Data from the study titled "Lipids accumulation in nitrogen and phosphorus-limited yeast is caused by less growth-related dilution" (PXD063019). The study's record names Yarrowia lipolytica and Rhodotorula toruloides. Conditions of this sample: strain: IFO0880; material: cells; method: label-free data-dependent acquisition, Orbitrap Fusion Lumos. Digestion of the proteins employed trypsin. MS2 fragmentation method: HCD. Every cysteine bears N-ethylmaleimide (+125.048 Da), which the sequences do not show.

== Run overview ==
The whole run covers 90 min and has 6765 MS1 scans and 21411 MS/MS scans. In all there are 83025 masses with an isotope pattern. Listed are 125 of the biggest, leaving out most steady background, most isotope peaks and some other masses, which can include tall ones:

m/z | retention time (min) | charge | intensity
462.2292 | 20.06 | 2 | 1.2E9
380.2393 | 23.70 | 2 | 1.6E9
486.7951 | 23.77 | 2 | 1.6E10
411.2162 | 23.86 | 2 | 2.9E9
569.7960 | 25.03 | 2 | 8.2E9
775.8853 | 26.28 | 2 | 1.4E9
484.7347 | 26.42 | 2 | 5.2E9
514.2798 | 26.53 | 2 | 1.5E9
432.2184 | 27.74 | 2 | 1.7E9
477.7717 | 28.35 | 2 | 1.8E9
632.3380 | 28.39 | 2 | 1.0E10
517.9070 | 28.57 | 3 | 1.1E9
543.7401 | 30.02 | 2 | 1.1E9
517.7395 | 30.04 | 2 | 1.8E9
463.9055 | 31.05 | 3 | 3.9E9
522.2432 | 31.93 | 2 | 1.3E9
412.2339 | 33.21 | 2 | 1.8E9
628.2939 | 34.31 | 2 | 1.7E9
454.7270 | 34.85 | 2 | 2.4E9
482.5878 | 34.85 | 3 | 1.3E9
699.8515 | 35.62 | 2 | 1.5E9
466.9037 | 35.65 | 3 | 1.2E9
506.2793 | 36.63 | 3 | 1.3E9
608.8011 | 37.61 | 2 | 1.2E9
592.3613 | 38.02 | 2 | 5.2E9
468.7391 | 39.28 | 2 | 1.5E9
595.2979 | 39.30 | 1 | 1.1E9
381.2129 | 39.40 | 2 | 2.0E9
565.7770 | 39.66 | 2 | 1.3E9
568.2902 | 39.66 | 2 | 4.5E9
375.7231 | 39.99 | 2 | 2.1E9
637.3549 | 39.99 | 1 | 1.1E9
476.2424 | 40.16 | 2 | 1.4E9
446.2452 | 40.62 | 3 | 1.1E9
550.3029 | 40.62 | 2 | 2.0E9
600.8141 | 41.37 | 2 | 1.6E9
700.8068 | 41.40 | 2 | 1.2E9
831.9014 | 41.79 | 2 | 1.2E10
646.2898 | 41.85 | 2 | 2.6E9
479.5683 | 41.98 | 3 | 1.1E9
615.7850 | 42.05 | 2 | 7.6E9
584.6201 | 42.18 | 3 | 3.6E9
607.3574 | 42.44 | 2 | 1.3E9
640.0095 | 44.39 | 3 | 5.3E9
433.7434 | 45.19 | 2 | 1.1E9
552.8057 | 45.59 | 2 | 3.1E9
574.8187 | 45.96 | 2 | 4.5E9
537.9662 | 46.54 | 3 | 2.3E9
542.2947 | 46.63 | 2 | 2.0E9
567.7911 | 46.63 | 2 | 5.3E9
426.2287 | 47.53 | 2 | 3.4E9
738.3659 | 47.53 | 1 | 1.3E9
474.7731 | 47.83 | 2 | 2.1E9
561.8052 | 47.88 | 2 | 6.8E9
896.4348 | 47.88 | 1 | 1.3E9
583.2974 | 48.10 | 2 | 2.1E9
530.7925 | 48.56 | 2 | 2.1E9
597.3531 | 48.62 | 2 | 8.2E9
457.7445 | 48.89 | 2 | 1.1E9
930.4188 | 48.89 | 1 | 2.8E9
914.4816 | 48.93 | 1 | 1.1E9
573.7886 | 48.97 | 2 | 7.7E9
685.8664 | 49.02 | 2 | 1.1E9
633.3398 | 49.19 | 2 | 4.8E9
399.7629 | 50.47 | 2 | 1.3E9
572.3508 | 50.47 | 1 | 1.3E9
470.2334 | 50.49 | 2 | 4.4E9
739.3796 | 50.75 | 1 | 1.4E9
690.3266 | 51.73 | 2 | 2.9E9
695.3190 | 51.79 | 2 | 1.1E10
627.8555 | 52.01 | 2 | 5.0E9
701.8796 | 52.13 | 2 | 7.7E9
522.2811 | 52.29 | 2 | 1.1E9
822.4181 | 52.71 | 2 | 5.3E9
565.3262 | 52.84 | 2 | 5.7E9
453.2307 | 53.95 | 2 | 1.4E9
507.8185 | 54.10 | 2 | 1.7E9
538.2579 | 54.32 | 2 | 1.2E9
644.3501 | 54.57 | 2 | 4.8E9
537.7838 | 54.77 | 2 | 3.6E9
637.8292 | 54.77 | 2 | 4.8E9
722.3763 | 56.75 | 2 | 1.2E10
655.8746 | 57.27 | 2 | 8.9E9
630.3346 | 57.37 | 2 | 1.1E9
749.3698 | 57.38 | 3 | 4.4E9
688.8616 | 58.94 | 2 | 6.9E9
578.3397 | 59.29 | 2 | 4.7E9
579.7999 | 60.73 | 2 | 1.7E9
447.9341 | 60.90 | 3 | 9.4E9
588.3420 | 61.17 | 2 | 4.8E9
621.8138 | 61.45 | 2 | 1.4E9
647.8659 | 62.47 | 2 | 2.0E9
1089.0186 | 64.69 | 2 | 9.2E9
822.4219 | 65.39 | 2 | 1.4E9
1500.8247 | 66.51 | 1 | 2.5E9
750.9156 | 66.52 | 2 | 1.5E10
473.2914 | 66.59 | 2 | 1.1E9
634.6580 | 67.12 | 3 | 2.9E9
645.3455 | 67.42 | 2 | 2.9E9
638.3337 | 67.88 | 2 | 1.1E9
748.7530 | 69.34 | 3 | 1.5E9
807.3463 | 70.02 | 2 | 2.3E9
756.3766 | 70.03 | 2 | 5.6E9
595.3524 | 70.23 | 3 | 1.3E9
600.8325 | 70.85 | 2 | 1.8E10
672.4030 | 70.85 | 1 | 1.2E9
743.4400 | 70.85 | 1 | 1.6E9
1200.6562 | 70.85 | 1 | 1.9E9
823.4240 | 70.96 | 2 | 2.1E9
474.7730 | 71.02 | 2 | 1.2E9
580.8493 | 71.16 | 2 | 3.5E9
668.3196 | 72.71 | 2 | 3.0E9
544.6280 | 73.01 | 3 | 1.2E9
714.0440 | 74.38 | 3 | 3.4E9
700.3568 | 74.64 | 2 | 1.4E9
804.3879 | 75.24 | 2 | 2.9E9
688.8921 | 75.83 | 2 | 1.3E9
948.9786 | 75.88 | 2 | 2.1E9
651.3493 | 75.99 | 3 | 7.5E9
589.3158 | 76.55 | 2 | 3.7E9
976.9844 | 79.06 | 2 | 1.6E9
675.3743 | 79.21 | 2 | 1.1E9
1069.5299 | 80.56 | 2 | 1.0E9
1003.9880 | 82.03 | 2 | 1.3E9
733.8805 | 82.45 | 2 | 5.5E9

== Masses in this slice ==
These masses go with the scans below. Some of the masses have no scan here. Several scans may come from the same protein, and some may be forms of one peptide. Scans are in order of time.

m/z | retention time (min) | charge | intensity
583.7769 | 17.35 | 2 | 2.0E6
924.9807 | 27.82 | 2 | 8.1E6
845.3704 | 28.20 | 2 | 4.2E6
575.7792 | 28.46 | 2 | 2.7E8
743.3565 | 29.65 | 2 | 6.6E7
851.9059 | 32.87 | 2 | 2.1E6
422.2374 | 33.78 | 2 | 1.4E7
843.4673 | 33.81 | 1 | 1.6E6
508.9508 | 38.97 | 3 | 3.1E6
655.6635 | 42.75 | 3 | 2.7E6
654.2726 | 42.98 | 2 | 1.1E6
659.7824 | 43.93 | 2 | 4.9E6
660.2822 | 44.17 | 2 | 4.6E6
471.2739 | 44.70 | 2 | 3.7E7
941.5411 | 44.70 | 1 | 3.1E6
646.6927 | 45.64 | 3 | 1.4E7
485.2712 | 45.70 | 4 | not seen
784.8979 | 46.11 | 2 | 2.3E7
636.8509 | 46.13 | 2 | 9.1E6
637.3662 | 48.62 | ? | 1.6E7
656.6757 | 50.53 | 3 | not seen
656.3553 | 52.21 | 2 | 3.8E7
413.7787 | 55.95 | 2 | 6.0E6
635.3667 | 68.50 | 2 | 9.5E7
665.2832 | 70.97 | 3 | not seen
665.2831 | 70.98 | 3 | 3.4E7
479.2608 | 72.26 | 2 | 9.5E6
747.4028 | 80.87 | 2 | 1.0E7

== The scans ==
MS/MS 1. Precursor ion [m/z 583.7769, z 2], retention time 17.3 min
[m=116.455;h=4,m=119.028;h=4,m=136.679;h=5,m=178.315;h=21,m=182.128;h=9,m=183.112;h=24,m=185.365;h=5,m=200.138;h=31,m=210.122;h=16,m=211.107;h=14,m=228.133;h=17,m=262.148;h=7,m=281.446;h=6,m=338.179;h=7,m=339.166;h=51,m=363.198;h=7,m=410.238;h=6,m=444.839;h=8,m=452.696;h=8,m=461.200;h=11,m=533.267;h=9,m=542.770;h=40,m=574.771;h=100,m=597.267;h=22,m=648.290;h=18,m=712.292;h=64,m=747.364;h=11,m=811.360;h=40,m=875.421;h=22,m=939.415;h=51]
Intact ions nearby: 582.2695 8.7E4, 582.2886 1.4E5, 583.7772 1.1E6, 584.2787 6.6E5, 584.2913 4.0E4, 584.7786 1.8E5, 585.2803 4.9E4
Peptide call: QVQVDSM[+15.9949]TSR (very high, 99%)
From: BY PROTMAP: gi|647403498|emb|CDR49612.1| RHTO0S28e01662g1_1 [Rhodosporidium toruloides] (FGENESH: predicted gene_5.199, A0A0K3CD26)
Ions assigned: 200.138 [a2] | 210.122 [b2-H2O] | 211.107 [b2-NH3] | 228.133 [b2] | 262.148 [y2] | 338.179 [b3-H2O] | 339.166 [b3-NH3] | 363.198 [y3] | 533.267 [y5-CH4SO] | 574.771 [precursor-H2O++] | 597.267 [y5] | 648.290 [y6-CH4SO] | 712.292 [y6] | 747.364 [y7-CH4SO] | 811.360 [y7] | 875.421 [y8-CH4SO] | 939.415 [y8]

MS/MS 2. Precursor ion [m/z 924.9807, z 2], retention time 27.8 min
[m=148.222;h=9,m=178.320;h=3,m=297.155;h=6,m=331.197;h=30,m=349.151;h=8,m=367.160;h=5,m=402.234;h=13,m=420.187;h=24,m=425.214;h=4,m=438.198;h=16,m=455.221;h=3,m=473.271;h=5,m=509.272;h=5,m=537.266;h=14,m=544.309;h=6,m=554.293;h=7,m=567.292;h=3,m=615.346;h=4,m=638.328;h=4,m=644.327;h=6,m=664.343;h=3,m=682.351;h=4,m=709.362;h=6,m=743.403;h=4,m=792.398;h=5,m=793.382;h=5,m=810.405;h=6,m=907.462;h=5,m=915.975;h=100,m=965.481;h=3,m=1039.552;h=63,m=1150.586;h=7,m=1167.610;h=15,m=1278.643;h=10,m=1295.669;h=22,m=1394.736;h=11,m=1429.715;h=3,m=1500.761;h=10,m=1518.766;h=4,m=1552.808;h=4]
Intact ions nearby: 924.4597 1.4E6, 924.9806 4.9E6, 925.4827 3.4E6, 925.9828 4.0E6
Peptide call: QPASAVQQPAQQAAAAPSK (very high, 99%)
From: BY PROTMAP: gi|647403498|emb|CDR49612.1| RHTO0S28e01662g1_1 [Rhodosporidium toruloides] (FGENESH: predicted gene_5.199, A0A0K3CD26)
Ions assigned: 297.155 [b3] | 331.197 [y3] | 367.160 [b4-NH3] | 402.234 [y4] | 425.214 [int. QQPA] | 438.198 [b5-NH3] | 455.221 [b5] | 473.271 [y5] | 537.266 [b6-NH3] | 544.309 [y6] | 554.293 [b6] | 567.292 [int. PAQQAA] | 615.346 [y7] | 664.343 [b7-H2O] | 682.351 [b7] | 743.403 [y8] | 792.398 [b8-H2O] | 793.382 [b8-NH3] | 810.405 [b8] | 907.462 [b9] | 915.975 [precursor-H2O++] | 1039.552 [y11] | 1150.586 [y12-NH3] | 1167.610 [y12] | 1278.643 [y13-NH3] | 1295.669 [y13] | 1394.736 [y14] | 1429.715 [b15-H2O] | 1500.761 [b16-H2O] | 1518.766 [b16] | 1552.808 [y16]

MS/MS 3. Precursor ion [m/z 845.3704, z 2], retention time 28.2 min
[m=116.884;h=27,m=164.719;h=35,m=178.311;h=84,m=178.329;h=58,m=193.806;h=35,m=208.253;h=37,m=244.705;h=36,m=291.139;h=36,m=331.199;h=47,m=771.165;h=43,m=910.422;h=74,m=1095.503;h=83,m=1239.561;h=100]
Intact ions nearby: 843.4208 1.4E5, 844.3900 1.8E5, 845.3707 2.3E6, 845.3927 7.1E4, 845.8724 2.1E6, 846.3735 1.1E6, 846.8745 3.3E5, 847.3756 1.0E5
Peptide call: ESSFGSGGAYAGSGGSPSK (low, 60%)
From: WD40-repeat-containing domain protein (AAT19DRAFT_13237, A0A2T0ADY2), if the peptide is right
Ions assigned: 331.199 [y3] | 910.422 [y10] | 1095.503 [y13] | 1239.561 [y15]

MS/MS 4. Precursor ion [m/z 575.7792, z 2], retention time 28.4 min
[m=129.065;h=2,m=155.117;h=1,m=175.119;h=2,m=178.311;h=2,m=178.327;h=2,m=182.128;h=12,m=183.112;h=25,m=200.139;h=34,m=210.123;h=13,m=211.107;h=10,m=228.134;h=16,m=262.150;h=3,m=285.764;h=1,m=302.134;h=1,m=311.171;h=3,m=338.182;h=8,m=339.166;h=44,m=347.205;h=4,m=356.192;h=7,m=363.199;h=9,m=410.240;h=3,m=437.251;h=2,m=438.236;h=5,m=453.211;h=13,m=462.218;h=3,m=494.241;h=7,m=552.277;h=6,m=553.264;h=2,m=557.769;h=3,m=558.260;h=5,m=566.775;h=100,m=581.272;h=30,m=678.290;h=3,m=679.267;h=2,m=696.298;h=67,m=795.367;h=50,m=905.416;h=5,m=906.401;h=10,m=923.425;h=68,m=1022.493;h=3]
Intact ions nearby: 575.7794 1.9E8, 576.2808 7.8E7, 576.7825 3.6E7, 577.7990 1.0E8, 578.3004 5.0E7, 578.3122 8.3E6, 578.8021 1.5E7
Relative to scan 1, this peptide measures about 16.00 Da lighter. Recurring here: scan 1's b2, y2 and y3. Shifted by that mass: scan 1's y5 to 581.272, y6 to 696.298, y7 to 795.367, y8 to 923.425.
Peptide call: QVQVDSMTSR (very high, 99%)
From: BY PROTMAP: gi|647403498|emb|CDR49612.1| RHTO0S28e01662g1_1 [Rhodosporidium toruloides] (FGENESH: predicted gene_5.199, A0A0K3CD26)
Ions assigned: 175.119 [y1] | 200.139 [a2] | 210.123 [b2-H2O] | 211.107 [b2-NH3] | 228.134 [b2] | 262.150 [y2] | 302.134 [int. VDS] | 338.182 [b3-H2O] | 339.166 [b3-NH3] | 356.192 [b3] | 363.199 [y3] | 437.251 [b4-H2O] | 438.236 [b4-NH3] | 453.211 [y8-H2O++] | 462.218 [y8++] | 494.241 [y4] | 552.277 [b5-H2O] | 553.264 [b5-NH3] | 566.775 [precursor-H2O++] | 581.272 [y5] | 678.290 [y6-H2O] | 679.267 [y6-NH3] | 696.298 [y6] | 795.367 [y7] | 905.416 [y8-H2O] | 906.401 [y8-NH3] | 923.425 [y8] | 1022.493 [y9]

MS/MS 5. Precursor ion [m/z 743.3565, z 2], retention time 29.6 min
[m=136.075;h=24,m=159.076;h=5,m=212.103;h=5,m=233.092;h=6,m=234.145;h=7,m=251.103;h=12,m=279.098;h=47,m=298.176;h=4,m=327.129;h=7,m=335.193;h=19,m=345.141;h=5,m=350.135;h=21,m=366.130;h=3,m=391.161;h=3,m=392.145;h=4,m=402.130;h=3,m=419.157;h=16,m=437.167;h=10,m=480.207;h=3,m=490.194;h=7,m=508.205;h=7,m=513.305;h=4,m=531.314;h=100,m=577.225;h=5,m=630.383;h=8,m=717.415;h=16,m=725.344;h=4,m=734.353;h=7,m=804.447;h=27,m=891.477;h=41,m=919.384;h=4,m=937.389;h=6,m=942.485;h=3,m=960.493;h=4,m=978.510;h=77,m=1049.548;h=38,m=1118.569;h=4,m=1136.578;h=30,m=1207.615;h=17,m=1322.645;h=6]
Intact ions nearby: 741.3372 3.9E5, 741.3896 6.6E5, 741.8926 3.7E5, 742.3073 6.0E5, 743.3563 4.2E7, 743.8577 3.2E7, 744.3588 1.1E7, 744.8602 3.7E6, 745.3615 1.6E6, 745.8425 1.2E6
Peptide call: YDASASSSSVPVTSK (very high, 99%)
From: RHTO0S02e14818g1_1 (RHTO0S_02e14818g, A0A061AQ10)
Ions assigned: 136.075 [immonium Y] | 159.076 [int. AS] | 234.145 [y2] | 251.103 [a2] | 279.098 [b2] | 298.176 [int. PVT] | 335.193 [y3] | 345.141 [int. DASA] | 350.135 [b3] | 419.157 [b4-H2O] | 437.167 [b4] | 480.207 [a5] | 490.194 [b5-H2O] | 508.205 [b5] | 513.305 [y5-H2O] | 531.314 [y5] | 577.225 [b6-H2O] | 630.383 [y6] | 717.415 [y7] | 734.353 [precursor-H2O++] | 804.447 [y8] | 891.477 [y9] | 937.389 [b10-H2O] | 960.493 [y10-H2O] | 978.510 [y10] | 1049.548 [y11] | 1118.569 [y12-H2O] | 1136.578 [y12] | 1207.615 [y13] | 1322.645 [y14]

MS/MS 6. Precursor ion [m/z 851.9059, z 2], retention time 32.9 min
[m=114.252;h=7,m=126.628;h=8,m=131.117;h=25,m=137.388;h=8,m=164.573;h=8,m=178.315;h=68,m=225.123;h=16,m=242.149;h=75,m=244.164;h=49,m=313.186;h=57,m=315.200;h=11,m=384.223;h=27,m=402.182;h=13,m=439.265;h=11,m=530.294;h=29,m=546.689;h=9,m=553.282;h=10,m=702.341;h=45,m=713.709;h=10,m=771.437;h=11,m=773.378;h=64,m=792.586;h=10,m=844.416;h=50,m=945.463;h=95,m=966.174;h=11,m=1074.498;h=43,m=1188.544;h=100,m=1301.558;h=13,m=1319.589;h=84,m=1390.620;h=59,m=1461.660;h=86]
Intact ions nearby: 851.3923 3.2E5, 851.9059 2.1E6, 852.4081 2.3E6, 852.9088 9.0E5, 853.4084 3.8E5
Peptide call: LQAAMNETAAGDGASAPK (very high, 99%)
From: GTP cyclohydrolase 1 type 2/Nif3 (AAT19DRAFT_10662, A0A2S9ZZE5)
Ions assigned: 225.123 [b2-NH3] | 242.149 [b2] | 244.164 [y2] | 313.186 [b3] | 315.200 [y3] | 384.223 [b4] | 402.182 [int. QAAM] | 530.294 [y6] | 702.341 [y8] | 773.378 [y9] | 844.416 [y10] | 945.463 [y11] | 1074.498 [y12] | 1188.544 [y13] | 1301.558 [b14] | 1319.589 [y14] | 1390.620 [y15] | 1461.660 [y16]

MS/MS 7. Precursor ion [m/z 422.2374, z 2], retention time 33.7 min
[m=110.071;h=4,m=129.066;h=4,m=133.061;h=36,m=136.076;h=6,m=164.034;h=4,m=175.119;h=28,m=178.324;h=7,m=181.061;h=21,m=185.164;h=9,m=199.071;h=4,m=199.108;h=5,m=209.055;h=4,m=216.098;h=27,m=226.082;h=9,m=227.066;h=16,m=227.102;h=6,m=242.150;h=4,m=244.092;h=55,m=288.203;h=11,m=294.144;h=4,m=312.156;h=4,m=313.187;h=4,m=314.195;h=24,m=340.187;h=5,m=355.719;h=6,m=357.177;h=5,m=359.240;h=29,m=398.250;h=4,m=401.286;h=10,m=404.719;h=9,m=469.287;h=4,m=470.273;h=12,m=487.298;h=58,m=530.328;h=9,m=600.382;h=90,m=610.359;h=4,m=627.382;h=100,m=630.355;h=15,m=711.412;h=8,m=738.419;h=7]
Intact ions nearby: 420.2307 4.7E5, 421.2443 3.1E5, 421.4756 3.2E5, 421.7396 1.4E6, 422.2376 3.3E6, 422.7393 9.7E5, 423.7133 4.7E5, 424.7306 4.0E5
Peptide call: DQLQALR (high, 85%)
From: Alpha/Beta hydrolase fold (AAT19DRAFT_16688, A0A2T0A418)
Ions assigned: 175.119 [y1] | 216.098 [a2] | 226.082 [b2-H2O] | 227.066 [b2-NH3] | 242.150 [int. QL] | 244.092 [b2] | 288.203 [y2] | 313.187 [int. LQA] | 357.177 [b3] | 359.240 [y3] | 469.287 [y4-H2O] | 470.273 [y4-NH3] | 487.298 [y4] | 600.382 [y5] | 711.412 [y6-NH3]

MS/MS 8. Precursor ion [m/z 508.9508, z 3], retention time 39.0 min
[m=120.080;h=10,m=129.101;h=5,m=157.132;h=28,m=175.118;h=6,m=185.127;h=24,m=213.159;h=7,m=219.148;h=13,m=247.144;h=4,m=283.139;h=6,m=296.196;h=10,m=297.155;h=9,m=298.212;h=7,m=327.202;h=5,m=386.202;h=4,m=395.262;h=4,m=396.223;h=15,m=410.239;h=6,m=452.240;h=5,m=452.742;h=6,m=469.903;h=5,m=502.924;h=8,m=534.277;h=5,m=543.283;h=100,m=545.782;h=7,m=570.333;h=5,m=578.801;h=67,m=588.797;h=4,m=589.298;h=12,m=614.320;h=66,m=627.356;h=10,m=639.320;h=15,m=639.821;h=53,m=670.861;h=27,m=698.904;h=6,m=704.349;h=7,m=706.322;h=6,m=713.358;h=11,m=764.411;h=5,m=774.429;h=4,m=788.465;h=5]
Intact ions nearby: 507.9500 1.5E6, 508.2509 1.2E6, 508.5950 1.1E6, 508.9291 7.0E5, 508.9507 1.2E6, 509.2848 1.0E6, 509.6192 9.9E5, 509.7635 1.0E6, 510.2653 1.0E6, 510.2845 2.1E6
Peptide call: ALIAAPH[+15.9949]AHGGPVAAR (low, 60%); ALIAAP[+15.9949]HAHGGPVAAR (very low, 5%); ALIAAPHAH[+15.9949]GGPVAAR (very low, 5%)
These differ only in where the modification sits.
From: Mitochondrial protein (FGENESH: predicted gene_6.68, A0A0K3CFL5), if the peptide is right
Ions assigned for the leading candidate: 157.132 [a2] | 175.118 [y1] | 185.127 [b2] | 298.212 [b3] | 543.283 [y11++] | 570.333 [y6] | 578.801 [y12++] | 614.320 [y13++] | 627.356 [y7] | 670.861 [y14++] | 764.411 [y8]

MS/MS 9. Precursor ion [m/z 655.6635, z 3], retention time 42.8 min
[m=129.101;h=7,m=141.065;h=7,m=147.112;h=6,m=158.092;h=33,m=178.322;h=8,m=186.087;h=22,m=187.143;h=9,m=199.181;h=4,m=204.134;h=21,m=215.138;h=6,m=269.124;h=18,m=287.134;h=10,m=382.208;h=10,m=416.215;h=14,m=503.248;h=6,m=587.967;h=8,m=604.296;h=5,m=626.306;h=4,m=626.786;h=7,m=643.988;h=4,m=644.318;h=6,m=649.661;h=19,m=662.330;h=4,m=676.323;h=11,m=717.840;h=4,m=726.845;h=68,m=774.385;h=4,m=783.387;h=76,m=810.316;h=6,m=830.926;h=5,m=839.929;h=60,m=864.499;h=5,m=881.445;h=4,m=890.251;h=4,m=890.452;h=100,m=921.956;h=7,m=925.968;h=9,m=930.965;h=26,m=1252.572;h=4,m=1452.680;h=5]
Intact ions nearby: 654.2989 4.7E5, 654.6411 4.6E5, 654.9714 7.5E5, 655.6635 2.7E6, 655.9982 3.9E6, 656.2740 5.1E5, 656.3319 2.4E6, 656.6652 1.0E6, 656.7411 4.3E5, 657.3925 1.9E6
Peptide call: no reliable match

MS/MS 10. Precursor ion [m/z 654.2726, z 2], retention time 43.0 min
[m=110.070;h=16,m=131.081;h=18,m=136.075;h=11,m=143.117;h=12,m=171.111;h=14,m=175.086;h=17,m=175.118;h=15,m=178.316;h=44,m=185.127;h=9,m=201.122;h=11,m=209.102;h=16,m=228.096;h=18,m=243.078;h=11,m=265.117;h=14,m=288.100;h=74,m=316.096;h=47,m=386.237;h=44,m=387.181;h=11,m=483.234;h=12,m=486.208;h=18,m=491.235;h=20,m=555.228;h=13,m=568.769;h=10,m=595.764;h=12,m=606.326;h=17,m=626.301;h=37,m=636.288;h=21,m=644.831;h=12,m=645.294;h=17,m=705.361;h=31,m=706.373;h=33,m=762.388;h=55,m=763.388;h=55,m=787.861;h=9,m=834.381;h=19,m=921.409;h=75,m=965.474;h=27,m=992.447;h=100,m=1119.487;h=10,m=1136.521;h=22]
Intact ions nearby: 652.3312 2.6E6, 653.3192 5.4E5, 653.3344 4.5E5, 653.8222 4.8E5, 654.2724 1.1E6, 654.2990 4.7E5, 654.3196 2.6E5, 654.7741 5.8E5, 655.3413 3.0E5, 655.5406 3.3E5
Peptide call: SCASCGYPAAK (very high, 99%)
From: Ribosomal protein L37 (FGENESH: predicted gene_1.338, A0A0K3C732)
Ions assigned: 136.075 [immonium Y] | 201.122 [y2-NH3] | 288.100 [a2] | 316.096 [b2] | 386.237 [y4] | 606.326 [y6] | 834.381 [y7] | 921.409 [y8] | 992.447 [y9]

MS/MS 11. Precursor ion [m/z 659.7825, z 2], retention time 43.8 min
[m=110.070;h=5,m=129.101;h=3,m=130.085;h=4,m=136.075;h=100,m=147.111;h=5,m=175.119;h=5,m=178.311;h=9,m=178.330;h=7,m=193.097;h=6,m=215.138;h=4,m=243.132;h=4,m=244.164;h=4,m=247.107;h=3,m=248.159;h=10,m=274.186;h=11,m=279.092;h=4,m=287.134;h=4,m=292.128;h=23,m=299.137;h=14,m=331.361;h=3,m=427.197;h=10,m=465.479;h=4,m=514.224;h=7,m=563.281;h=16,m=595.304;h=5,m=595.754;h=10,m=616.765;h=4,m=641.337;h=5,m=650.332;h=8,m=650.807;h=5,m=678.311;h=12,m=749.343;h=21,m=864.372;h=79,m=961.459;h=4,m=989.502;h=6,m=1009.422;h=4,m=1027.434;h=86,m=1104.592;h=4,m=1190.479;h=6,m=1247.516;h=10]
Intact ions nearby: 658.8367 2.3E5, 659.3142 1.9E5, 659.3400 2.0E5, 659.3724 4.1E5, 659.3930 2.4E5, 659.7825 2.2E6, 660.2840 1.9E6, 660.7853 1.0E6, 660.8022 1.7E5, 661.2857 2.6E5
Peptide call: AGYYDADWETK (very high, 99%)
From: RHTO0S12e02366g1_1 (RHTO0S_12e02366g, A0A061B8N3)
Ions assigned: 129.101 [y1-H2O] | 130.085 [y1-NH3] | 136.075 [immonium Y] | 147.111 [y1] | 248.159 [y2] | 292.128 [b3] | 514.224 [y8++] | 563.281 [y4] | 595.754 [y9++] | 678.311 [y5] | 749.343 [y6] | 864.372 [y7] | 1009.422 [y8-H2O] | 1027.434 [y8] | 1247.516 [y10]

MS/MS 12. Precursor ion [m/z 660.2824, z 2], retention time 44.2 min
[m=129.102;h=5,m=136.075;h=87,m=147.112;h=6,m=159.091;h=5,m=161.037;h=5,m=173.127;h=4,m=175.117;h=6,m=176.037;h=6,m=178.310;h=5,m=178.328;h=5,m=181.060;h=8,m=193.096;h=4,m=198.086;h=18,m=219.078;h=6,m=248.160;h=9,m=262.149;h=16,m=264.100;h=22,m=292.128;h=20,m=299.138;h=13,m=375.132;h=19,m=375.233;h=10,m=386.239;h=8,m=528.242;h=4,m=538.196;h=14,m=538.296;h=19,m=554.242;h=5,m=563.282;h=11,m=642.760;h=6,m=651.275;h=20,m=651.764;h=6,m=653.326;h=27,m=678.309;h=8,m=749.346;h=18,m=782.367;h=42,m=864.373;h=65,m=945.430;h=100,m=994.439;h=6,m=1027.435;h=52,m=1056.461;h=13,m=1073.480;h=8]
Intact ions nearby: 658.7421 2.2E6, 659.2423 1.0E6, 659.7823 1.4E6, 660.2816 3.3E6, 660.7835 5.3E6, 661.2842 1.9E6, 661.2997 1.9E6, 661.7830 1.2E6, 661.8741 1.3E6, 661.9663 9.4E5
Peptide call: AGYYDADWETK via the M+1 peak (very high, 99%)
From: RHTO0S12e02366g1_1 (RHTO0S_12e02366g, A0A061B8N3)
Ions assigned: 129.102 [y1-H2O] | 136.075 [immonium Y] | 147.112 [y1] | 159.091 [immonium W] | 248.160 [y2] | 292.128 [b3] | 563.282 [y4] | 651.275 [precursor-NH3++] | 678.309 [y5] | 749.346 [y6] | 864.373 [y7] | 1027.435 [y8]

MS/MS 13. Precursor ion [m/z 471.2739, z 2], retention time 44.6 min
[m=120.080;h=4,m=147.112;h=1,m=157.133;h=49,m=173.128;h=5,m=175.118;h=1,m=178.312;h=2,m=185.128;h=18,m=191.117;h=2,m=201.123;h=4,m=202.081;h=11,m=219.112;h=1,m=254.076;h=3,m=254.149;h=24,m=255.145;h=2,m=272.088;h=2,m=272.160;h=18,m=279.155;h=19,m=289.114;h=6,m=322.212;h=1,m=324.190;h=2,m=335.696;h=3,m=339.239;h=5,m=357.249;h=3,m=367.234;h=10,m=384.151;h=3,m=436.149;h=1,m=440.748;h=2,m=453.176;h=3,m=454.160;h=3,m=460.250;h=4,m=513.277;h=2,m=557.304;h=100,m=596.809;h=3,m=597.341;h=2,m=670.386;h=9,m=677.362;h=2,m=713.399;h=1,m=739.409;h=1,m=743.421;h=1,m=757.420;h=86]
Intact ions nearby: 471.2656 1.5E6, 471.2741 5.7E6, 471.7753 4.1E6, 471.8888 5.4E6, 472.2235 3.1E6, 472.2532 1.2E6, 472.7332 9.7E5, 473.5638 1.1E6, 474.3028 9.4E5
Peptide call: AISLPSTPR (very high, 99%)
From: BY PROTMAP: gi|472581430|gb|EMS19169.1| lysophospholipid acyltransferase [Rhodosporidium toruloides NP11] gi|647395382|emb|CDR36752.1| RHTO0S02e06392g1_1 [Rhodosporidium toruloides] (FGENESH: predicted gene_8.297, A0A0K3CN22)
Ions assigned: 157.133 [a2] | 173.128 [int. IS-CO] | 175.118 [y1] | 185.128 [b2] | 201.123 [int. IS] | 254.149 [b3-H2O] | 255.145 [y2-NH3] | 272.160 [b3] | 279.155 [y5++] | 335.696 [y6++] | 367.234 [b4-H2O] | 460.250 [y4] | 557.304 [y5] | 739.409 [y7-H2O] | 757.420 [y7]

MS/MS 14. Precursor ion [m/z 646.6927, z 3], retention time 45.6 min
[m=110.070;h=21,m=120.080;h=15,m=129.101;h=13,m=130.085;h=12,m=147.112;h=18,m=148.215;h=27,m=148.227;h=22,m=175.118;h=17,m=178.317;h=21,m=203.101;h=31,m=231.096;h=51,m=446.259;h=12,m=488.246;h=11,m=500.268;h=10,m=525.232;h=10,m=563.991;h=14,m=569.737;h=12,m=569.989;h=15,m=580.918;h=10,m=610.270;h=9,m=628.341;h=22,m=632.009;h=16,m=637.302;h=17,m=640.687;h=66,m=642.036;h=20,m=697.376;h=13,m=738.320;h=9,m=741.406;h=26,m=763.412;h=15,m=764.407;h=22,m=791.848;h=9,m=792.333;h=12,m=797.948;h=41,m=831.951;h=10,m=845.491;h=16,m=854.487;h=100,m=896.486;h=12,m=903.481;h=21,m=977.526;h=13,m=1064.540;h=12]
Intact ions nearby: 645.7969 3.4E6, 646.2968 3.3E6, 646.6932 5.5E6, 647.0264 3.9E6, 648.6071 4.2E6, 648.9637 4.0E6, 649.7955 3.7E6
Peptide call: TEIIIRATHTQEVLGEK (very high, 99%)
From: 40S ribosomal protein S3 (Rt10032_c19g6211, A0A511KRP3)
Ions assigned: 110.070 [immonium H] | 129.101 [y1-H2O] | 130.085 [y1-NH3] | 147.112 [y1] | 203.101 [a2] | 231.096 [b2] | 446.259 [y4] | 640.687 [precursor-H2O+++] | 697.376 [b12++] | 741.406 [y13++] | 797.948 [y14++] | 831.951 [b15++] | 845.491 [y15-H2O++] | 854.487 [y15++] | 896.486 [b16++] | 903.481 [y8]

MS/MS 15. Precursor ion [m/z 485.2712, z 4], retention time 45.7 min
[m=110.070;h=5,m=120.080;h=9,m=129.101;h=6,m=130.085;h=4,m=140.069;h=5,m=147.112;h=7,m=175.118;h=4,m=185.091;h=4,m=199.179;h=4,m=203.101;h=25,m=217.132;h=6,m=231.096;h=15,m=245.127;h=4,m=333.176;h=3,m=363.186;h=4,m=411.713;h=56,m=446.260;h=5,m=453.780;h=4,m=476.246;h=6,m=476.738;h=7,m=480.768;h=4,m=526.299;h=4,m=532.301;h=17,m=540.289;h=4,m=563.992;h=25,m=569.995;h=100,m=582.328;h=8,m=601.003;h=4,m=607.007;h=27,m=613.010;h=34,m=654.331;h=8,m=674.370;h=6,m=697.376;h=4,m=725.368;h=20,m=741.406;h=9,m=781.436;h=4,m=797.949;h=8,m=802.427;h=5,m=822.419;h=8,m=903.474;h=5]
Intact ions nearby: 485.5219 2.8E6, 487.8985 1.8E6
The same neutral mass as scan 14, in a different charge state and at about the same time. Shared peaks include scan 14's b2, b12++, y1, y4, y8, y13++ and y14++.
Peptide call: TEIIIRATHTQEVLGEK (very high, 99%)
From: 40S ribosomal protein S3 (Rt10032_c19g6211, A0A511KRP3)
Ions assigned: 110.070 [immonium H] | 129.101 [y1-H2O] | 130.085 [y1-NH3] | 147.112 [y1] | 203.101 [a2] | 231.096 [b2] | 333.176 [y3] | 446.260 [y4] | 480.768 [precursor-H2O++++] | 532.301 [y14+++] | 569.995 [y15+++] | 613.010 [y16+++] | 674.370 [y6] | 697.376 [b12++] | 741.406 [y13++] | 797.949 [y14++] | 802.427 [y7] | 903.474 [y8]

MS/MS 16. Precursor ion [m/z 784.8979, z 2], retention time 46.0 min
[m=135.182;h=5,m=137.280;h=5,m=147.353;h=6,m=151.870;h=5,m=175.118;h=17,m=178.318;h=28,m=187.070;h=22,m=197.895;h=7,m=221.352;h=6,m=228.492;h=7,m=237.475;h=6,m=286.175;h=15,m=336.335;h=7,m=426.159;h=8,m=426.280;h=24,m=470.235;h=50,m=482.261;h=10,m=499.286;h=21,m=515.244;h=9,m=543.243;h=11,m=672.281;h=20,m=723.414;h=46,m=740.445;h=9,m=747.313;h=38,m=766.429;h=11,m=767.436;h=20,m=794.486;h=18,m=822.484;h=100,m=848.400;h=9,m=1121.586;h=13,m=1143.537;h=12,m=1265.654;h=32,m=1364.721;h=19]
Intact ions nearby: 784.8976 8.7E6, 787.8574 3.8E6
Peptide call: RVAVPAEVPSDSGVEG (high, 90%)
From: BY PROTMAP: gi|472580437|gb|EMS18237.1| delta-12 fatty acid desaturase [Rhodosporidium toruloides NP11] gi|647395144|emb|CDR36347.1| RHTO0S02e00760g1_1 [Rhodosporidium toruloides] (FGENESH: predicted gene_1.422, A0A0K3CBP2)
Ions assigned: 187.070 [y2-H2O] | 426.280 [b4] | 543.243 [int. PSDSGV] | 723.414 [b7] | 747.313 [y8] | 794.486 [a8] | 822.484 [b8] | 1121.586 [b11] | 1143.537 [y12] | 1265.654 [b13] | 1364.721 [b14]

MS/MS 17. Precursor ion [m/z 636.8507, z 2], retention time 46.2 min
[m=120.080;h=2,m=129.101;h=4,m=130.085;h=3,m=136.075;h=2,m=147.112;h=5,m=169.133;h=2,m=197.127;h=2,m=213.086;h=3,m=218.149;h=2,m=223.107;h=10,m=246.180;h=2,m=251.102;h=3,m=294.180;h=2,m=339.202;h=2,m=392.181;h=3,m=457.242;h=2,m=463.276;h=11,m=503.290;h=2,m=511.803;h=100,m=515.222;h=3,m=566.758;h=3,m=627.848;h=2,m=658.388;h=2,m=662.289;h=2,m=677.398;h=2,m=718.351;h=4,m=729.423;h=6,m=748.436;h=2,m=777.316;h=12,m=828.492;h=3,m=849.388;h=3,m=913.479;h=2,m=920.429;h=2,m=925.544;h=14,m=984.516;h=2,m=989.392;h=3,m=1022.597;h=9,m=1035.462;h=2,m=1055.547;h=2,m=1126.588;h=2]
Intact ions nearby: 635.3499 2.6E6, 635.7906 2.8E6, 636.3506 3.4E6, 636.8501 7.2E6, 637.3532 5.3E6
Peptide call: SYPPVAALQAQK (very high, 98%)
From: chitin deacetylase (RHTO0S_10e06612g, A0A061B737)
Ions assigned: 129.101 [y1-H2O] | 130.085 [y1-NH3] | 136.075 [immonium Y] | 147.112 [y1] | 169.133 [int. PV-CO] | 197.127 [int. PV] | 223.107 [a2] | 251.102 [b2] | 294.180 [int. PPV] | 339.202 [int. PVAA] | 457.242 [y4-NH3] | 463.276 [y9++] | 503.290 [y10-NH3++] | 511.803 [y10++] | 627.848 [precursor-H2O++] | 658.388 [y6] | 729.423 [y7] | 828.492 [y8] | 925.544 [y9] | 1022.597 [y10] | 1126.588 [b11]

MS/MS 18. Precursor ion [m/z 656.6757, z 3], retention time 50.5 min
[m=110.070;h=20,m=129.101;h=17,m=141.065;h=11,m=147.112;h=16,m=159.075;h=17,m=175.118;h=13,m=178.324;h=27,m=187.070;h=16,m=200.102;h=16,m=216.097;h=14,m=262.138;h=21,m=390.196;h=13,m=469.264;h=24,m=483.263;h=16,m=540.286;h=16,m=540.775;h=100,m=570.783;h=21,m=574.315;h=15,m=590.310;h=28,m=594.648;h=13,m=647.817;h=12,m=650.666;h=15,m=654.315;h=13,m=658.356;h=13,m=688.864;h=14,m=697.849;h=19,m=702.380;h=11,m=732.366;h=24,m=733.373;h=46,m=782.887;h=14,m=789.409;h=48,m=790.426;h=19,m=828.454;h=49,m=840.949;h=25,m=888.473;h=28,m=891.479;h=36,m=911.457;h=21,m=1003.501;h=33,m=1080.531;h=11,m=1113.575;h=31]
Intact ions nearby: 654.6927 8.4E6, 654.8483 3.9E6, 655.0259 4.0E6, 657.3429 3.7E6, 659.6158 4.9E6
Peptide call: GETTLRVAHDVSQALQDK (very high, 99%)
From: BY PROTMAP: gi|472581798|gb|EMS19513.1| cation diffusion facilitator [Rhodosporidium toruloides NP11] gi|647402534|emb|CDR48767.1| RHTO0S20e00958g1_1 [Rhodosporidium toruloides] (FGENESH: predicted gene_15.37, A0A0K3CR05)
Ions assigned: 110.070 [immonium H] | 129.101 [y1-H2O] | 147.112 [y1] | 159.075 [a2] | 187.070 [b2] | 200.102 [int. QA] | 216.097 [int. SQ] | 262.138 [y2] | 390.196 [y3] | 483.263 [b9++] | 540.775 [b10++] | 570.783 [y10++] | 574.315 [y5] | 590.310 [b11++] | 594.648 [y16+++] | 650.666 [precursor-H2O+++] | 658.356 [b6] | 697.849 [b13++] | 702.380 [y6] | 733.373 [b14++] | 789.409 [y7] | 790.426 [y14++] | 828.454 [b8] | 840.949 [y15++] | 888.473 [y8] | 891.479 [y16++] | 911.457 [b17++] | 1003.501 [y9] | 1080.531 [b10]

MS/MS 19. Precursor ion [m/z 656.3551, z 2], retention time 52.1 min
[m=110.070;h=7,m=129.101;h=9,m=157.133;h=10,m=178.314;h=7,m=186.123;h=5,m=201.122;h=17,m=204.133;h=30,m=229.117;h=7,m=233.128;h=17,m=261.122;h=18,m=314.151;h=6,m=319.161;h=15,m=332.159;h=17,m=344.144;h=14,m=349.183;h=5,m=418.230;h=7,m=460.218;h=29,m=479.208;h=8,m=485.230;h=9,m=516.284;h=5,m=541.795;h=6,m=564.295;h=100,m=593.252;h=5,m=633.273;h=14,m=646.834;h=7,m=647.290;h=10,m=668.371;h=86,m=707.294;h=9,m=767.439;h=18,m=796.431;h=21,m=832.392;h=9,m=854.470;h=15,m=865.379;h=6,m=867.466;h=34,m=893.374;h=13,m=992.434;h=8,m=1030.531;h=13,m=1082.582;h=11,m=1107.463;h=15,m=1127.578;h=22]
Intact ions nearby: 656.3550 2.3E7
Peptide call: ALPYAQPPLGER (high, 90%)
From: Alpha/Beta hydrolase fold (AAT19DRAFT_16688, A0A2T0A418)
Ions assigned: 157.133 [a2] | 233.128 [int. PY-CO] | 261.122 [int. PY] | 332.159 [int. PYA] | 460.218 [int. PYAQ] | 516.284 [b5] | 564.295 [y10++] | 668.371 [y6] | 796.431 [y7] | 867.466 [y8] | 1030.531 [y9] | 1127.578 [y10]

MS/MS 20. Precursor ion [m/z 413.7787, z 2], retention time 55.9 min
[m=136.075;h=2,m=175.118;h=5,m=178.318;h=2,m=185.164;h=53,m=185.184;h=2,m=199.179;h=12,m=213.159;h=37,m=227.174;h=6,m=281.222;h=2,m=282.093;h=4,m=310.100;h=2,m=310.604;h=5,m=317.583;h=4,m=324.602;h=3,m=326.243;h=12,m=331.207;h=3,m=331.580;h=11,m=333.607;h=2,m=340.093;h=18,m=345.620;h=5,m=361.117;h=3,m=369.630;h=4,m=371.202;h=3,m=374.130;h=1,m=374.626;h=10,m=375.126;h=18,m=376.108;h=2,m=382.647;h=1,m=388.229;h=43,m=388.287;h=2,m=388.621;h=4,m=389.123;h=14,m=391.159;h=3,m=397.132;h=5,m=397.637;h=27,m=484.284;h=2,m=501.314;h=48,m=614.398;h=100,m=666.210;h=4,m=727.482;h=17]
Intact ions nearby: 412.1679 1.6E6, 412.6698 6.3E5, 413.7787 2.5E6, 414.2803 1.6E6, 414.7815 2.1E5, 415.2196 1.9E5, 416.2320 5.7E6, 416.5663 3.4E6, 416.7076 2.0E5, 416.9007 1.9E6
Peptide call: VLLIGGVR (very high, 98%)
From: BY PROTMAP: gi|647403498|emb|CDR49612.1| RHTO0S28e01662g1_1 [Rhodosporidium toruloides] (FGENESH: predicted gene_5.199, A0A0K3CD26)
Ions assigned: 175.118 [y1] | 185.164 [a2] | 199.179 [int. LL-CO] | 213.159 [b2] | 227.174 [int. LL] | 326.243 [b3] | 331.207 [y3] | 371.202 [y4-NH3] | 388.229 [y4] | 484.284 [y5-NH3] | 501.314 [y5] | 614.398 [y6] | 727.482 [y7]

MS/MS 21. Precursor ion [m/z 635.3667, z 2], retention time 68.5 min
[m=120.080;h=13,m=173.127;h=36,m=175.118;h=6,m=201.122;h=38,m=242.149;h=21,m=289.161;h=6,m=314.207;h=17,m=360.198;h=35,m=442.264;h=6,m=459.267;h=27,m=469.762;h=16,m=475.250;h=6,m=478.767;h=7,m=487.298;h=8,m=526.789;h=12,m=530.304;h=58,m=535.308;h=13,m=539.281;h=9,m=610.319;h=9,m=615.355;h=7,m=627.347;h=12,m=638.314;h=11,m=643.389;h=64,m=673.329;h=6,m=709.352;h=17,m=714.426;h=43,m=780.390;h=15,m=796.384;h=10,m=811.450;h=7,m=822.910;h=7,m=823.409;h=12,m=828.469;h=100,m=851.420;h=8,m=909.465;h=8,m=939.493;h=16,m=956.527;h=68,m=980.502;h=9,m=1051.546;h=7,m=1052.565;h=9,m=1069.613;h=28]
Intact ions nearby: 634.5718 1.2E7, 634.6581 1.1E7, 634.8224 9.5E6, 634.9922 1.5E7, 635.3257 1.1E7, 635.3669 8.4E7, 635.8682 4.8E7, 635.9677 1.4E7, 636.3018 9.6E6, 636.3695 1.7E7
Peptide call: SLLQNALAVANR (very high, 99%)
From: BY PROTMAP: gi|647403498|emb|CDR49612.1| RHTO0S28e01662g1_1 [Rhodosporidium toruloides] (FGENESH: predicted gene_5.199, A0A0K3CD26)
Ions assigned: 173.127 [a2] | 175.118 [y1] | 201.122 [b2] | 242.149 [int. LQ] | 289.161 [y2] | 314.207 [b3] | 360.198 [y3] | 442.264 [b4] | 459.267 [y4] | 478.767 [y9++] | 530.304 [y5] | 535.308 [y10++] | 539.281 [b5-NH3] | 610.319 [b6-NH3] | 627.347 [b6] | 643.389 [y6] | 714.426 [y7] | 828.469 [y8] | 939.493 [y9-NH3] | 956.527 [y9] | 1069.613 [y10]
Apparently also in the isolation window: SELSHELIAAAAAYEAQK, 3+, precursor 634.66. Ions: 475.250 [y4] | 638.314 [y5] | 709.352 [y6] | 780.390 [y7] | 796.384 [b7] | 851.420 [y8] | 909.465 [b8] | 980.502 [b9] | 1051.546 [b10]

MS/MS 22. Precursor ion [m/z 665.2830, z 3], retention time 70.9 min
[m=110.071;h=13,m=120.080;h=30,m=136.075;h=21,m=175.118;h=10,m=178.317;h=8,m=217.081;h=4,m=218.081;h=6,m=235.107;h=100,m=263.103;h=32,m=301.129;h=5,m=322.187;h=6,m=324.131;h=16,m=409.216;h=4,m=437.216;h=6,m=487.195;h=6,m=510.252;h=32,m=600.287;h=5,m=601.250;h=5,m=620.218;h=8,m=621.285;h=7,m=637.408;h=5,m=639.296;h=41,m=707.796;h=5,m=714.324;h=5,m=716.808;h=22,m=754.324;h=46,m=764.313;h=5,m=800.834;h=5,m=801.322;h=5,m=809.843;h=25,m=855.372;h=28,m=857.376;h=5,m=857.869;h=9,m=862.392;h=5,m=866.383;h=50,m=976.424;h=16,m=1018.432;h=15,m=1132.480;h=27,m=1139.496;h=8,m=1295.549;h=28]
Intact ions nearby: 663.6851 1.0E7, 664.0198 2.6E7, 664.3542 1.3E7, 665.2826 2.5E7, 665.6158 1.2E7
Peptide call: N[+0.9840]FLGEHYNYTDEGMFR (very high, 98%)
From: BY PROTMAP: gi|472580437|gb|EMS18237.1| delta-12 fatty acid desaturase [Rhodosporidium toruloides NP11] gi|647395144|emb|CDR36347.1| RHTO0S02e00760g1_1 [Rhodosporidium toruloides] (FGENESH: predicted gene_1.422, A0A0K3CBP2)
Ions assigned: 110.071 [immonium H] | 120.080 [immonium F] | 136.075 [immonium Y] | 175.118 [y1] | 235.107 [a2] | 263.103 [b2] | 301.129 [int. HY] | 322.187 [y2] | 324.131 [int. GEH] | 437.216 [int. LGEH] | 487.195 [int. GEHY] | 510.252 [y4] | 621.285 [y5-H2O] | 639.296 [y5] | 707.796 [y11-H2O++] | 716.808 [y11++] | 754.324 [y6] | 800.834 [y13-H2O++] | 801.322 [y13-NH3++] | 809.843 [y13++] | 855.372 [y7] | 857.376 [y14-H2O++] | 857.869 [y14-NH3++] | 862.392 [b7] | 866.383 [y14++] | 976.424 [b8] | 1018.432 [y8] | 1132.480 [y9] | 1139.496 [b9] | 1295.549 [y10]

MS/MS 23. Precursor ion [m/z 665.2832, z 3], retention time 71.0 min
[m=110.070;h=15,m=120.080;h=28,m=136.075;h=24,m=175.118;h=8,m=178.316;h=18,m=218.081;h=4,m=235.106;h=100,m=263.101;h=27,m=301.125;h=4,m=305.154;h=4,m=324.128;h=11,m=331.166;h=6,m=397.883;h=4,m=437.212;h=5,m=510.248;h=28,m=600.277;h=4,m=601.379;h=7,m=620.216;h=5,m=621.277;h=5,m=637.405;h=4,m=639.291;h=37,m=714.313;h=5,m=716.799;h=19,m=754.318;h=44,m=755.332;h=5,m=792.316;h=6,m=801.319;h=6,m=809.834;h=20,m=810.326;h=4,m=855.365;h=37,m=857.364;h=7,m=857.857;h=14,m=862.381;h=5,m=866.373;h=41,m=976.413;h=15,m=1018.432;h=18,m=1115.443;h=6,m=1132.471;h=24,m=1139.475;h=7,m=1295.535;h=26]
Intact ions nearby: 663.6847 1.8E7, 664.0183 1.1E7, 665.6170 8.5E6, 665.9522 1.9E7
The same precursor as scan 22 and at about the same time. Shared peaks include that scan's y6, y7, y8, y9, y10, y11++, y13++ and y14++.
Peptide call: N[+0.9840]FLGEHYNYTDEGMFR (high, 95%)
From: BY PROTMAP: gi|472580437|gb|EMS18237.1| delta-12 fatty acid desaturase [Rhodosporidium toruloides NP11] gi|647395144|emb|CDR36347.1| RHTO0S02e00760g1_1 [Rhodosporidium toruloides] (FGENESH: predicted gene_1.422, A0A0K3CBP2)
Ions assigned: 110.070 [immonium H] | 120.080 [immonium F] | 136.075 [immonium Y] | 175.118 [y1] | 235.106 [a2] | 263.101 [b2] | 324.128 [int. GEH] | 437.212 [int. LGEH] | 510.248 [y4] | 621.277 [y5-H2O] | 639.291 [y5] | 716.799 [y11++] | 754.318 [y6] | 801.319 [y13-NH3++] | 809.834 [y13++] | 855.365 [y7] | 857.364 [y14-H2O++] | 857.857 [y14-NH3++] | 866.373 [y14++] | 976.413 [b8] | 1018.432 [y8] | 1115.443 [y9-NH3] | 1132.471 [y9] | 1139.475 [b9] | 1295.535 [y10]

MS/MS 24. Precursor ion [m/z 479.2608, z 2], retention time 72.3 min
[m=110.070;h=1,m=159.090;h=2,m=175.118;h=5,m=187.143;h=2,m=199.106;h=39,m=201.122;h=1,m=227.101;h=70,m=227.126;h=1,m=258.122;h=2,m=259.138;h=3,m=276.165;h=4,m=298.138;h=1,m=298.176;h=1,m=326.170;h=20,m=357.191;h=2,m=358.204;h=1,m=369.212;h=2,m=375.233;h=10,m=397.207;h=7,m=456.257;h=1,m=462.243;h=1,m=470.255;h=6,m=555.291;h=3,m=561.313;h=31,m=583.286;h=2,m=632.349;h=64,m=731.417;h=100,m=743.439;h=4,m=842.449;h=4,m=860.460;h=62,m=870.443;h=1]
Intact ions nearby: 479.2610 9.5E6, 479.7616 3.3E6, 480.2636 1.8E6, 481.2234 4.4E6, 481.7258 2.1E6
Peptide call: PELGVWTR (low, 60%); EPLGVWTR (very low, 15%)
Two adjacent residues could be the other way round.
Ions assigned for the leading candidate: 159.090 [immonium W] | 175.118 [y1] | 199.106 [a2] | 227.101 [b2] | 259.138 [y2-NH3] | 276.165 [y2] | 369.212 [a4] | 397.207 [b4] | 456.257 [int. LGVW] | 462.243 [y3] | 470.255 [precursor-H2O++] | 561.313 [y4] | 731.417 [y6] | 842.449 [y7-H2O] | 860.460 [y7]

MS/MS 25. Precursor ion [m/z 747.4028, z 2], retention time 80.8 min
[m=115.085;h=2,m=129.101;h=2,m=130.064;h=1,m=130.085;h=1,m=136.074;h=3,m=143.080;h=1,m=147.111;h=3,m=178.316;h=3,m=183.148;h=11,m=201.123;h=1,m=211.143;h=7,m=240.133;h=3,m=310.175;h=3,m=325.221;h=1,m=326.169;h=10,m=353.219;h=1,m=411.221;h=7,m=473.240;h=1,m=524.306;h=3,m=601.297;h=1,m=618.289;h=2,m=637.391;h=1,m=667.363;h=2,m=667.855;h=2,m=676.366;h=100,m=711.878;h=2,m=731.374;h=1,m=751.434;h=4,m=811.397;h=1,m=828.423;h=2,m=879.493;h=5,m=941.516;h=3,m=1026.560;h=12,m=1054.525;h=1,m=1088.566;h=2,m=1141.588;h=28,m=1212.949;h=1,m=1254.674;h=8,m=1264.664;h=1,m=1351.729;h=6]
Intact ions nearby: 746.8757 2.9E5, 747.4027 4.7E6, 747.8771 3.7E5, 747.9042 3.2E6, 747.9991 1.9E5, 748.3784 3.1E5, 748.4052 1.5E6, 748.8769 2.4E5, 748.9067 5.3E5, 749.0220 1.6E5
Peptide call: AAPLDFQNLITYK (very high, 99%)
From: BY PROTMAP: gi|472581798|gb|EMS19513.1| cation diffusion facilitator [Rhodosporidium toruloides NP11] gi|647402534|emb|CDR48767.1| RHTO0S20e00958g1_1 [Rhodosporidium toruloides] (FGENESH: predicted gene_15.37, A0A0K3CR05)
Ions assigned: 115.085 [a2] | 129.101 [y1-H2O] | 130.085 [y1-NH3] | 136.074 [immonium Y] | 143.080 [b2] | 147.111 [y1] | 183.148 [int. PL-CO] | 211.143 [int. PL] | 240.133 [b3] | 310.175 [y2] | 325.221 [a4] | 326.169 [int. PLD] | 353.219 [b4] | 411.221 [y3] | 473.240 [int. PLDF] | 524.306 [y4] | 601.297 [int. PLDFQ] | 637.391 [y5] | 667.363 [y11-H2O++] | 667.855 [y11-NH3++] | 676.366 [y11++] | 711.878 [y12++] | 751.434 [y6] | 879.493 [y7] | 1026.560 [y8] | 1141.588 [y9] | 1254.674 [y10] | 1351.729 [y11]

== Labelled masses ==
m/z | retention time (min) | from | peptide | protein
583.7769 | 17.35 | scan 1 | QVQVDSM[+15.9949]TSR | BY PROTMAP: gi|647403498|emb|CDR49612.1| RHTO0S28e01662g1_1 [Rhodosporidium toruloides] (A0A0K3CD26)
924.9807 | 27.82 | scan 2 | QPASAVQQPAQQAAAAPSK | BY PROTMAP: gi|647403498|emb|CDR49612.1| RHTO0S28e01662g1_1 [Rhodosporidium toruloides] (A0A0K3CD26)
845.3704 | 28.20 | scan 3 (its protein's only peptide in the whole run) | ESSFGSGGAYAGSGGSPSK (uncertain) | WD40-repeat-containing domain protein (A0A2T0ADY2), if the peptide is right (rests on one peptide)
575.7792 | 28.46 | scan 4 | QVQVDSMTSR | BY PROTMAP: gi|647403498|emb|CDR49612.1| RHTO0S28e01662g1_1 [Rhodosporidium toruloides] (A0A0K3CD26)
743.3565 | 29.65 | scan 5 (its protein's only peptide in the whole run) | YDASASSSSVPVTSK | RHTO0S02e14818g1_1 (A0A061AQ10) (rests on one peptide)
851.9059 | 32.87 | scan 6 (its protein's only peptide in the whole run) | LQAAMNETAAGDGASAPK | GTP cyclohydrolase 1 type 2/Nif3 (A0A2S9ZZE5) (rests on one peptide)
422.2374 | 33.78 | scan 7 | DQLQALR | Alpha/Beta hydrolase fold (A0A2T0A418)
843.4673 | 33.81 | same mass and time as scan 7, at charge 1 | DQLQALR | Alpha/Beta hydrolase fold (A0A2T0A418)
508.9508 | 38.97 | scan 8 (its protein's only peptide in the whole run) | ALIAAPH[+15.9949]AHGGPVAAR (uncertain) | Mitochondrial protein (A0A0K3CFL5), if the peptide is right (rests on one peptide)
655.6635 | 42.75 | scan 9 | unassigned | -
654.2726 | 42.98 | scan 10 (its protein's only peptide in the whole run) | SCASCGYPAAK | Ribosomal protein L37 (A0A0K3C732) (rests on one peptide)
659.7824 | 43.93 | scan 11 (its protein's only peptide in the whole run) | AGYYDADWETK | RHTO0S12e02366g1_1 (A0A061B8N3) (rests on one peptide)
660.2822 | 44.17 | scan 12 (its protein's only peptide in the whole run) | AGYYDADWETK via the M+1 peak | RHTO0S12e02366g1_1 (A0A061B8N3) (rests on one peptide)
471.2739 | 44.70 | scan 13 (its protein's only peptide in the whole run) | AISLPSTPR | BY PROTMAP: gi|472581430|gb|EMS19169.1| lysophospholipid acyltransferase [Rhodosporidium toruloides NP11] gi|647395382|emb|CDR36752.1| RHTO0S02e06392g1_1 [Rhodosporidium toruloides] (A0A0K3CN22) (rests on one peptide)
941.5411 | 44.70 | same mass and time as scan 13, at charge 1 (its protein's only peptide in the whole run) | AISLPSTPR | BY PROTMAP: gi|472581430|gb|EMS19169.1| lysophospholipid acyltransferase [Rhodosporidium toruloides NP11] gi|647395382|emb|CDR36752.1| RHTO0S02e06392g1_1 [Rhodosporidium toruloides] (A0A0K3CN22) (rests on one peptide)
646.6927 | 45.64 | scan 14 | TEIIIRATHTQEVLGEK | 40S ribosomal protein S3 (A0A511KRP3)
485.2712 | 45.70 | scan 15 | TEIIIRATHTQEVLGEK | 40S ribosomal protein S3 (A0A511KRP3)
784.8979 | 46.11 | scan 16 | RVAVPAEVPSDSGVEG | BY PROTMAP: gi|472580437|gb|EMS18237.1| delta-12 fatty acid desaturase [Rhodosporidium toruloides NP11] gi|647395144|emb|CDR36347.1| RHTO0S02e00760g1_1 [Rhodosporidium toruloides] (A0A0K3CBP2)
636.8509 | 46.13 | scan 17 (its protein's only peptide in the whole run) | SYPPVAALQAQK | chitin deacetylase (A0A061B737) (rests on one peptide)
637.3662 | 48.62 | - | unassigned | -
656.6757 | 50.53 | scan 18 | GETTLRVAHDVSQALQDK | BY PROTMAP: gi|472581798|gb|EMS19513.1| cation diffusion facilitator [Rhodosporidium toruloides NP11] gi|647402534|emb|CDR48767.1| RHTO0S20e00958g1_1 [Rhodosporidium toruloides] (A0A0K3CR05)
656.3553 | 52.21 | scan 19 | ALPYAQPPLGER | Alpha/Beta hydrolase fold (A0A2T0A418)
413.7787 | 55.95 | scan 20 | VLLIGGVR | BY PROTMAP: gi|647403498|emb|CDR49612.1| RHTO0S28e01662g1_1 [Rhodosporidium toruloides] (A0A0K3CD26)
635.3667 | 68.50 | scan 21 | SLLQNALAVANR | BY PROTMAP: gi|647403498|emb|CDR49612.1| RHTO0S28e01662g1_1 [Rhodosporidium toruloides] (A0A0K3CD26)
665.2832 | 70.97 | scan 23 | N[+0.9840]FLGEHYNYTDEGMFR | BY PROTMAP: gi|472580437|gb|EMS18237.1| delta-12 fatty acid desaturase [Rhodosporidium toruloides NP11] gi|647395144|emb|CDR36347.1| RHTO0S02e00760g1_1 [Rhodosporidium toruloides] (A0A0K3CBP2)
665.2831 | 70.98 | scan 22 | N[+0.9840]FLGEHYNYTDEGMFR | BY PROTMAP: gi|472580437|gb|EMS18237.1| delta-12 fatty acid desaturase [Rhodosporidium toruloides NP11] gi|647395144|emb|CDR36347.1| RHTO0S02e00760g1_1 [Rhodosporidium toruloides] (A0A0K3CBP2)
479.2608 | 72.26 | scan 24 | PELGVWTR (uncertain) | -
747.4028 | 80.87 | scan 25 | AAPLDFQNLITYK | BY PROTMAP: gi|472581798|gb|EMS19513.1| cation diffusion facilitator [Rhodosporidium toruloides NP11] gi|647402534|emb|CDR48767.1| RHTO0S20e00958g1_1 [Rhodosporidium toruloides] (A0A0K3CR05)

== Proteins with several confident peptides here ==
- Scans 1, 2, 4, 20 and 21: 4 peptides of BY PROTMAP: gi|647403498|emb|CDR49612.1| RHTO0S28e01662g1_1 [Rhodosporidium toruloides] (FGENESH: predicted gene_5.199, A0A0K3CD26). These scans cover residues 2-30, 249-256 and 395-406 of its 757 residues.
- Scans 7 and 19: 2 peptides of Alpha/Beta hydrolase fold (AAT19DRAFT_16688, A0A2T0A418). These scans cover residues 171-182 and 333-339 of its 716 residues.
- Scans 16, 22 and 23: 2 peptides of BY PROTMAP: gi|472580437|gb|EMS18237.1| delta-12 fatty acid desaturase [Rhodosporidium toruloides NP11] gi|647395144|emb|CDR36347.1| RHTO0S02e00760g1_1 [Rhodosporidium toruloides] (FGENESH: predicted gene_1.422, A0A0K3CBP2). These scans cover residues 390-405 and 435-450 of its 451 residues.
- Scans 18 and 25: 2 peptides of BY PROTMAP: gi|472581798|gb|EMS19513.1| cation diffusion facilitator [Rhodosporidium toruloides NP11] gi|647402534|emb|CDR48767.1| RHTO0S20e00958g1_1 [Rhodosporidium toruloides] (FGENESH: predicted gene_15.37, A0A0K3CR05). These scans cover residues 337-349 and 382-399 of its 427 residues.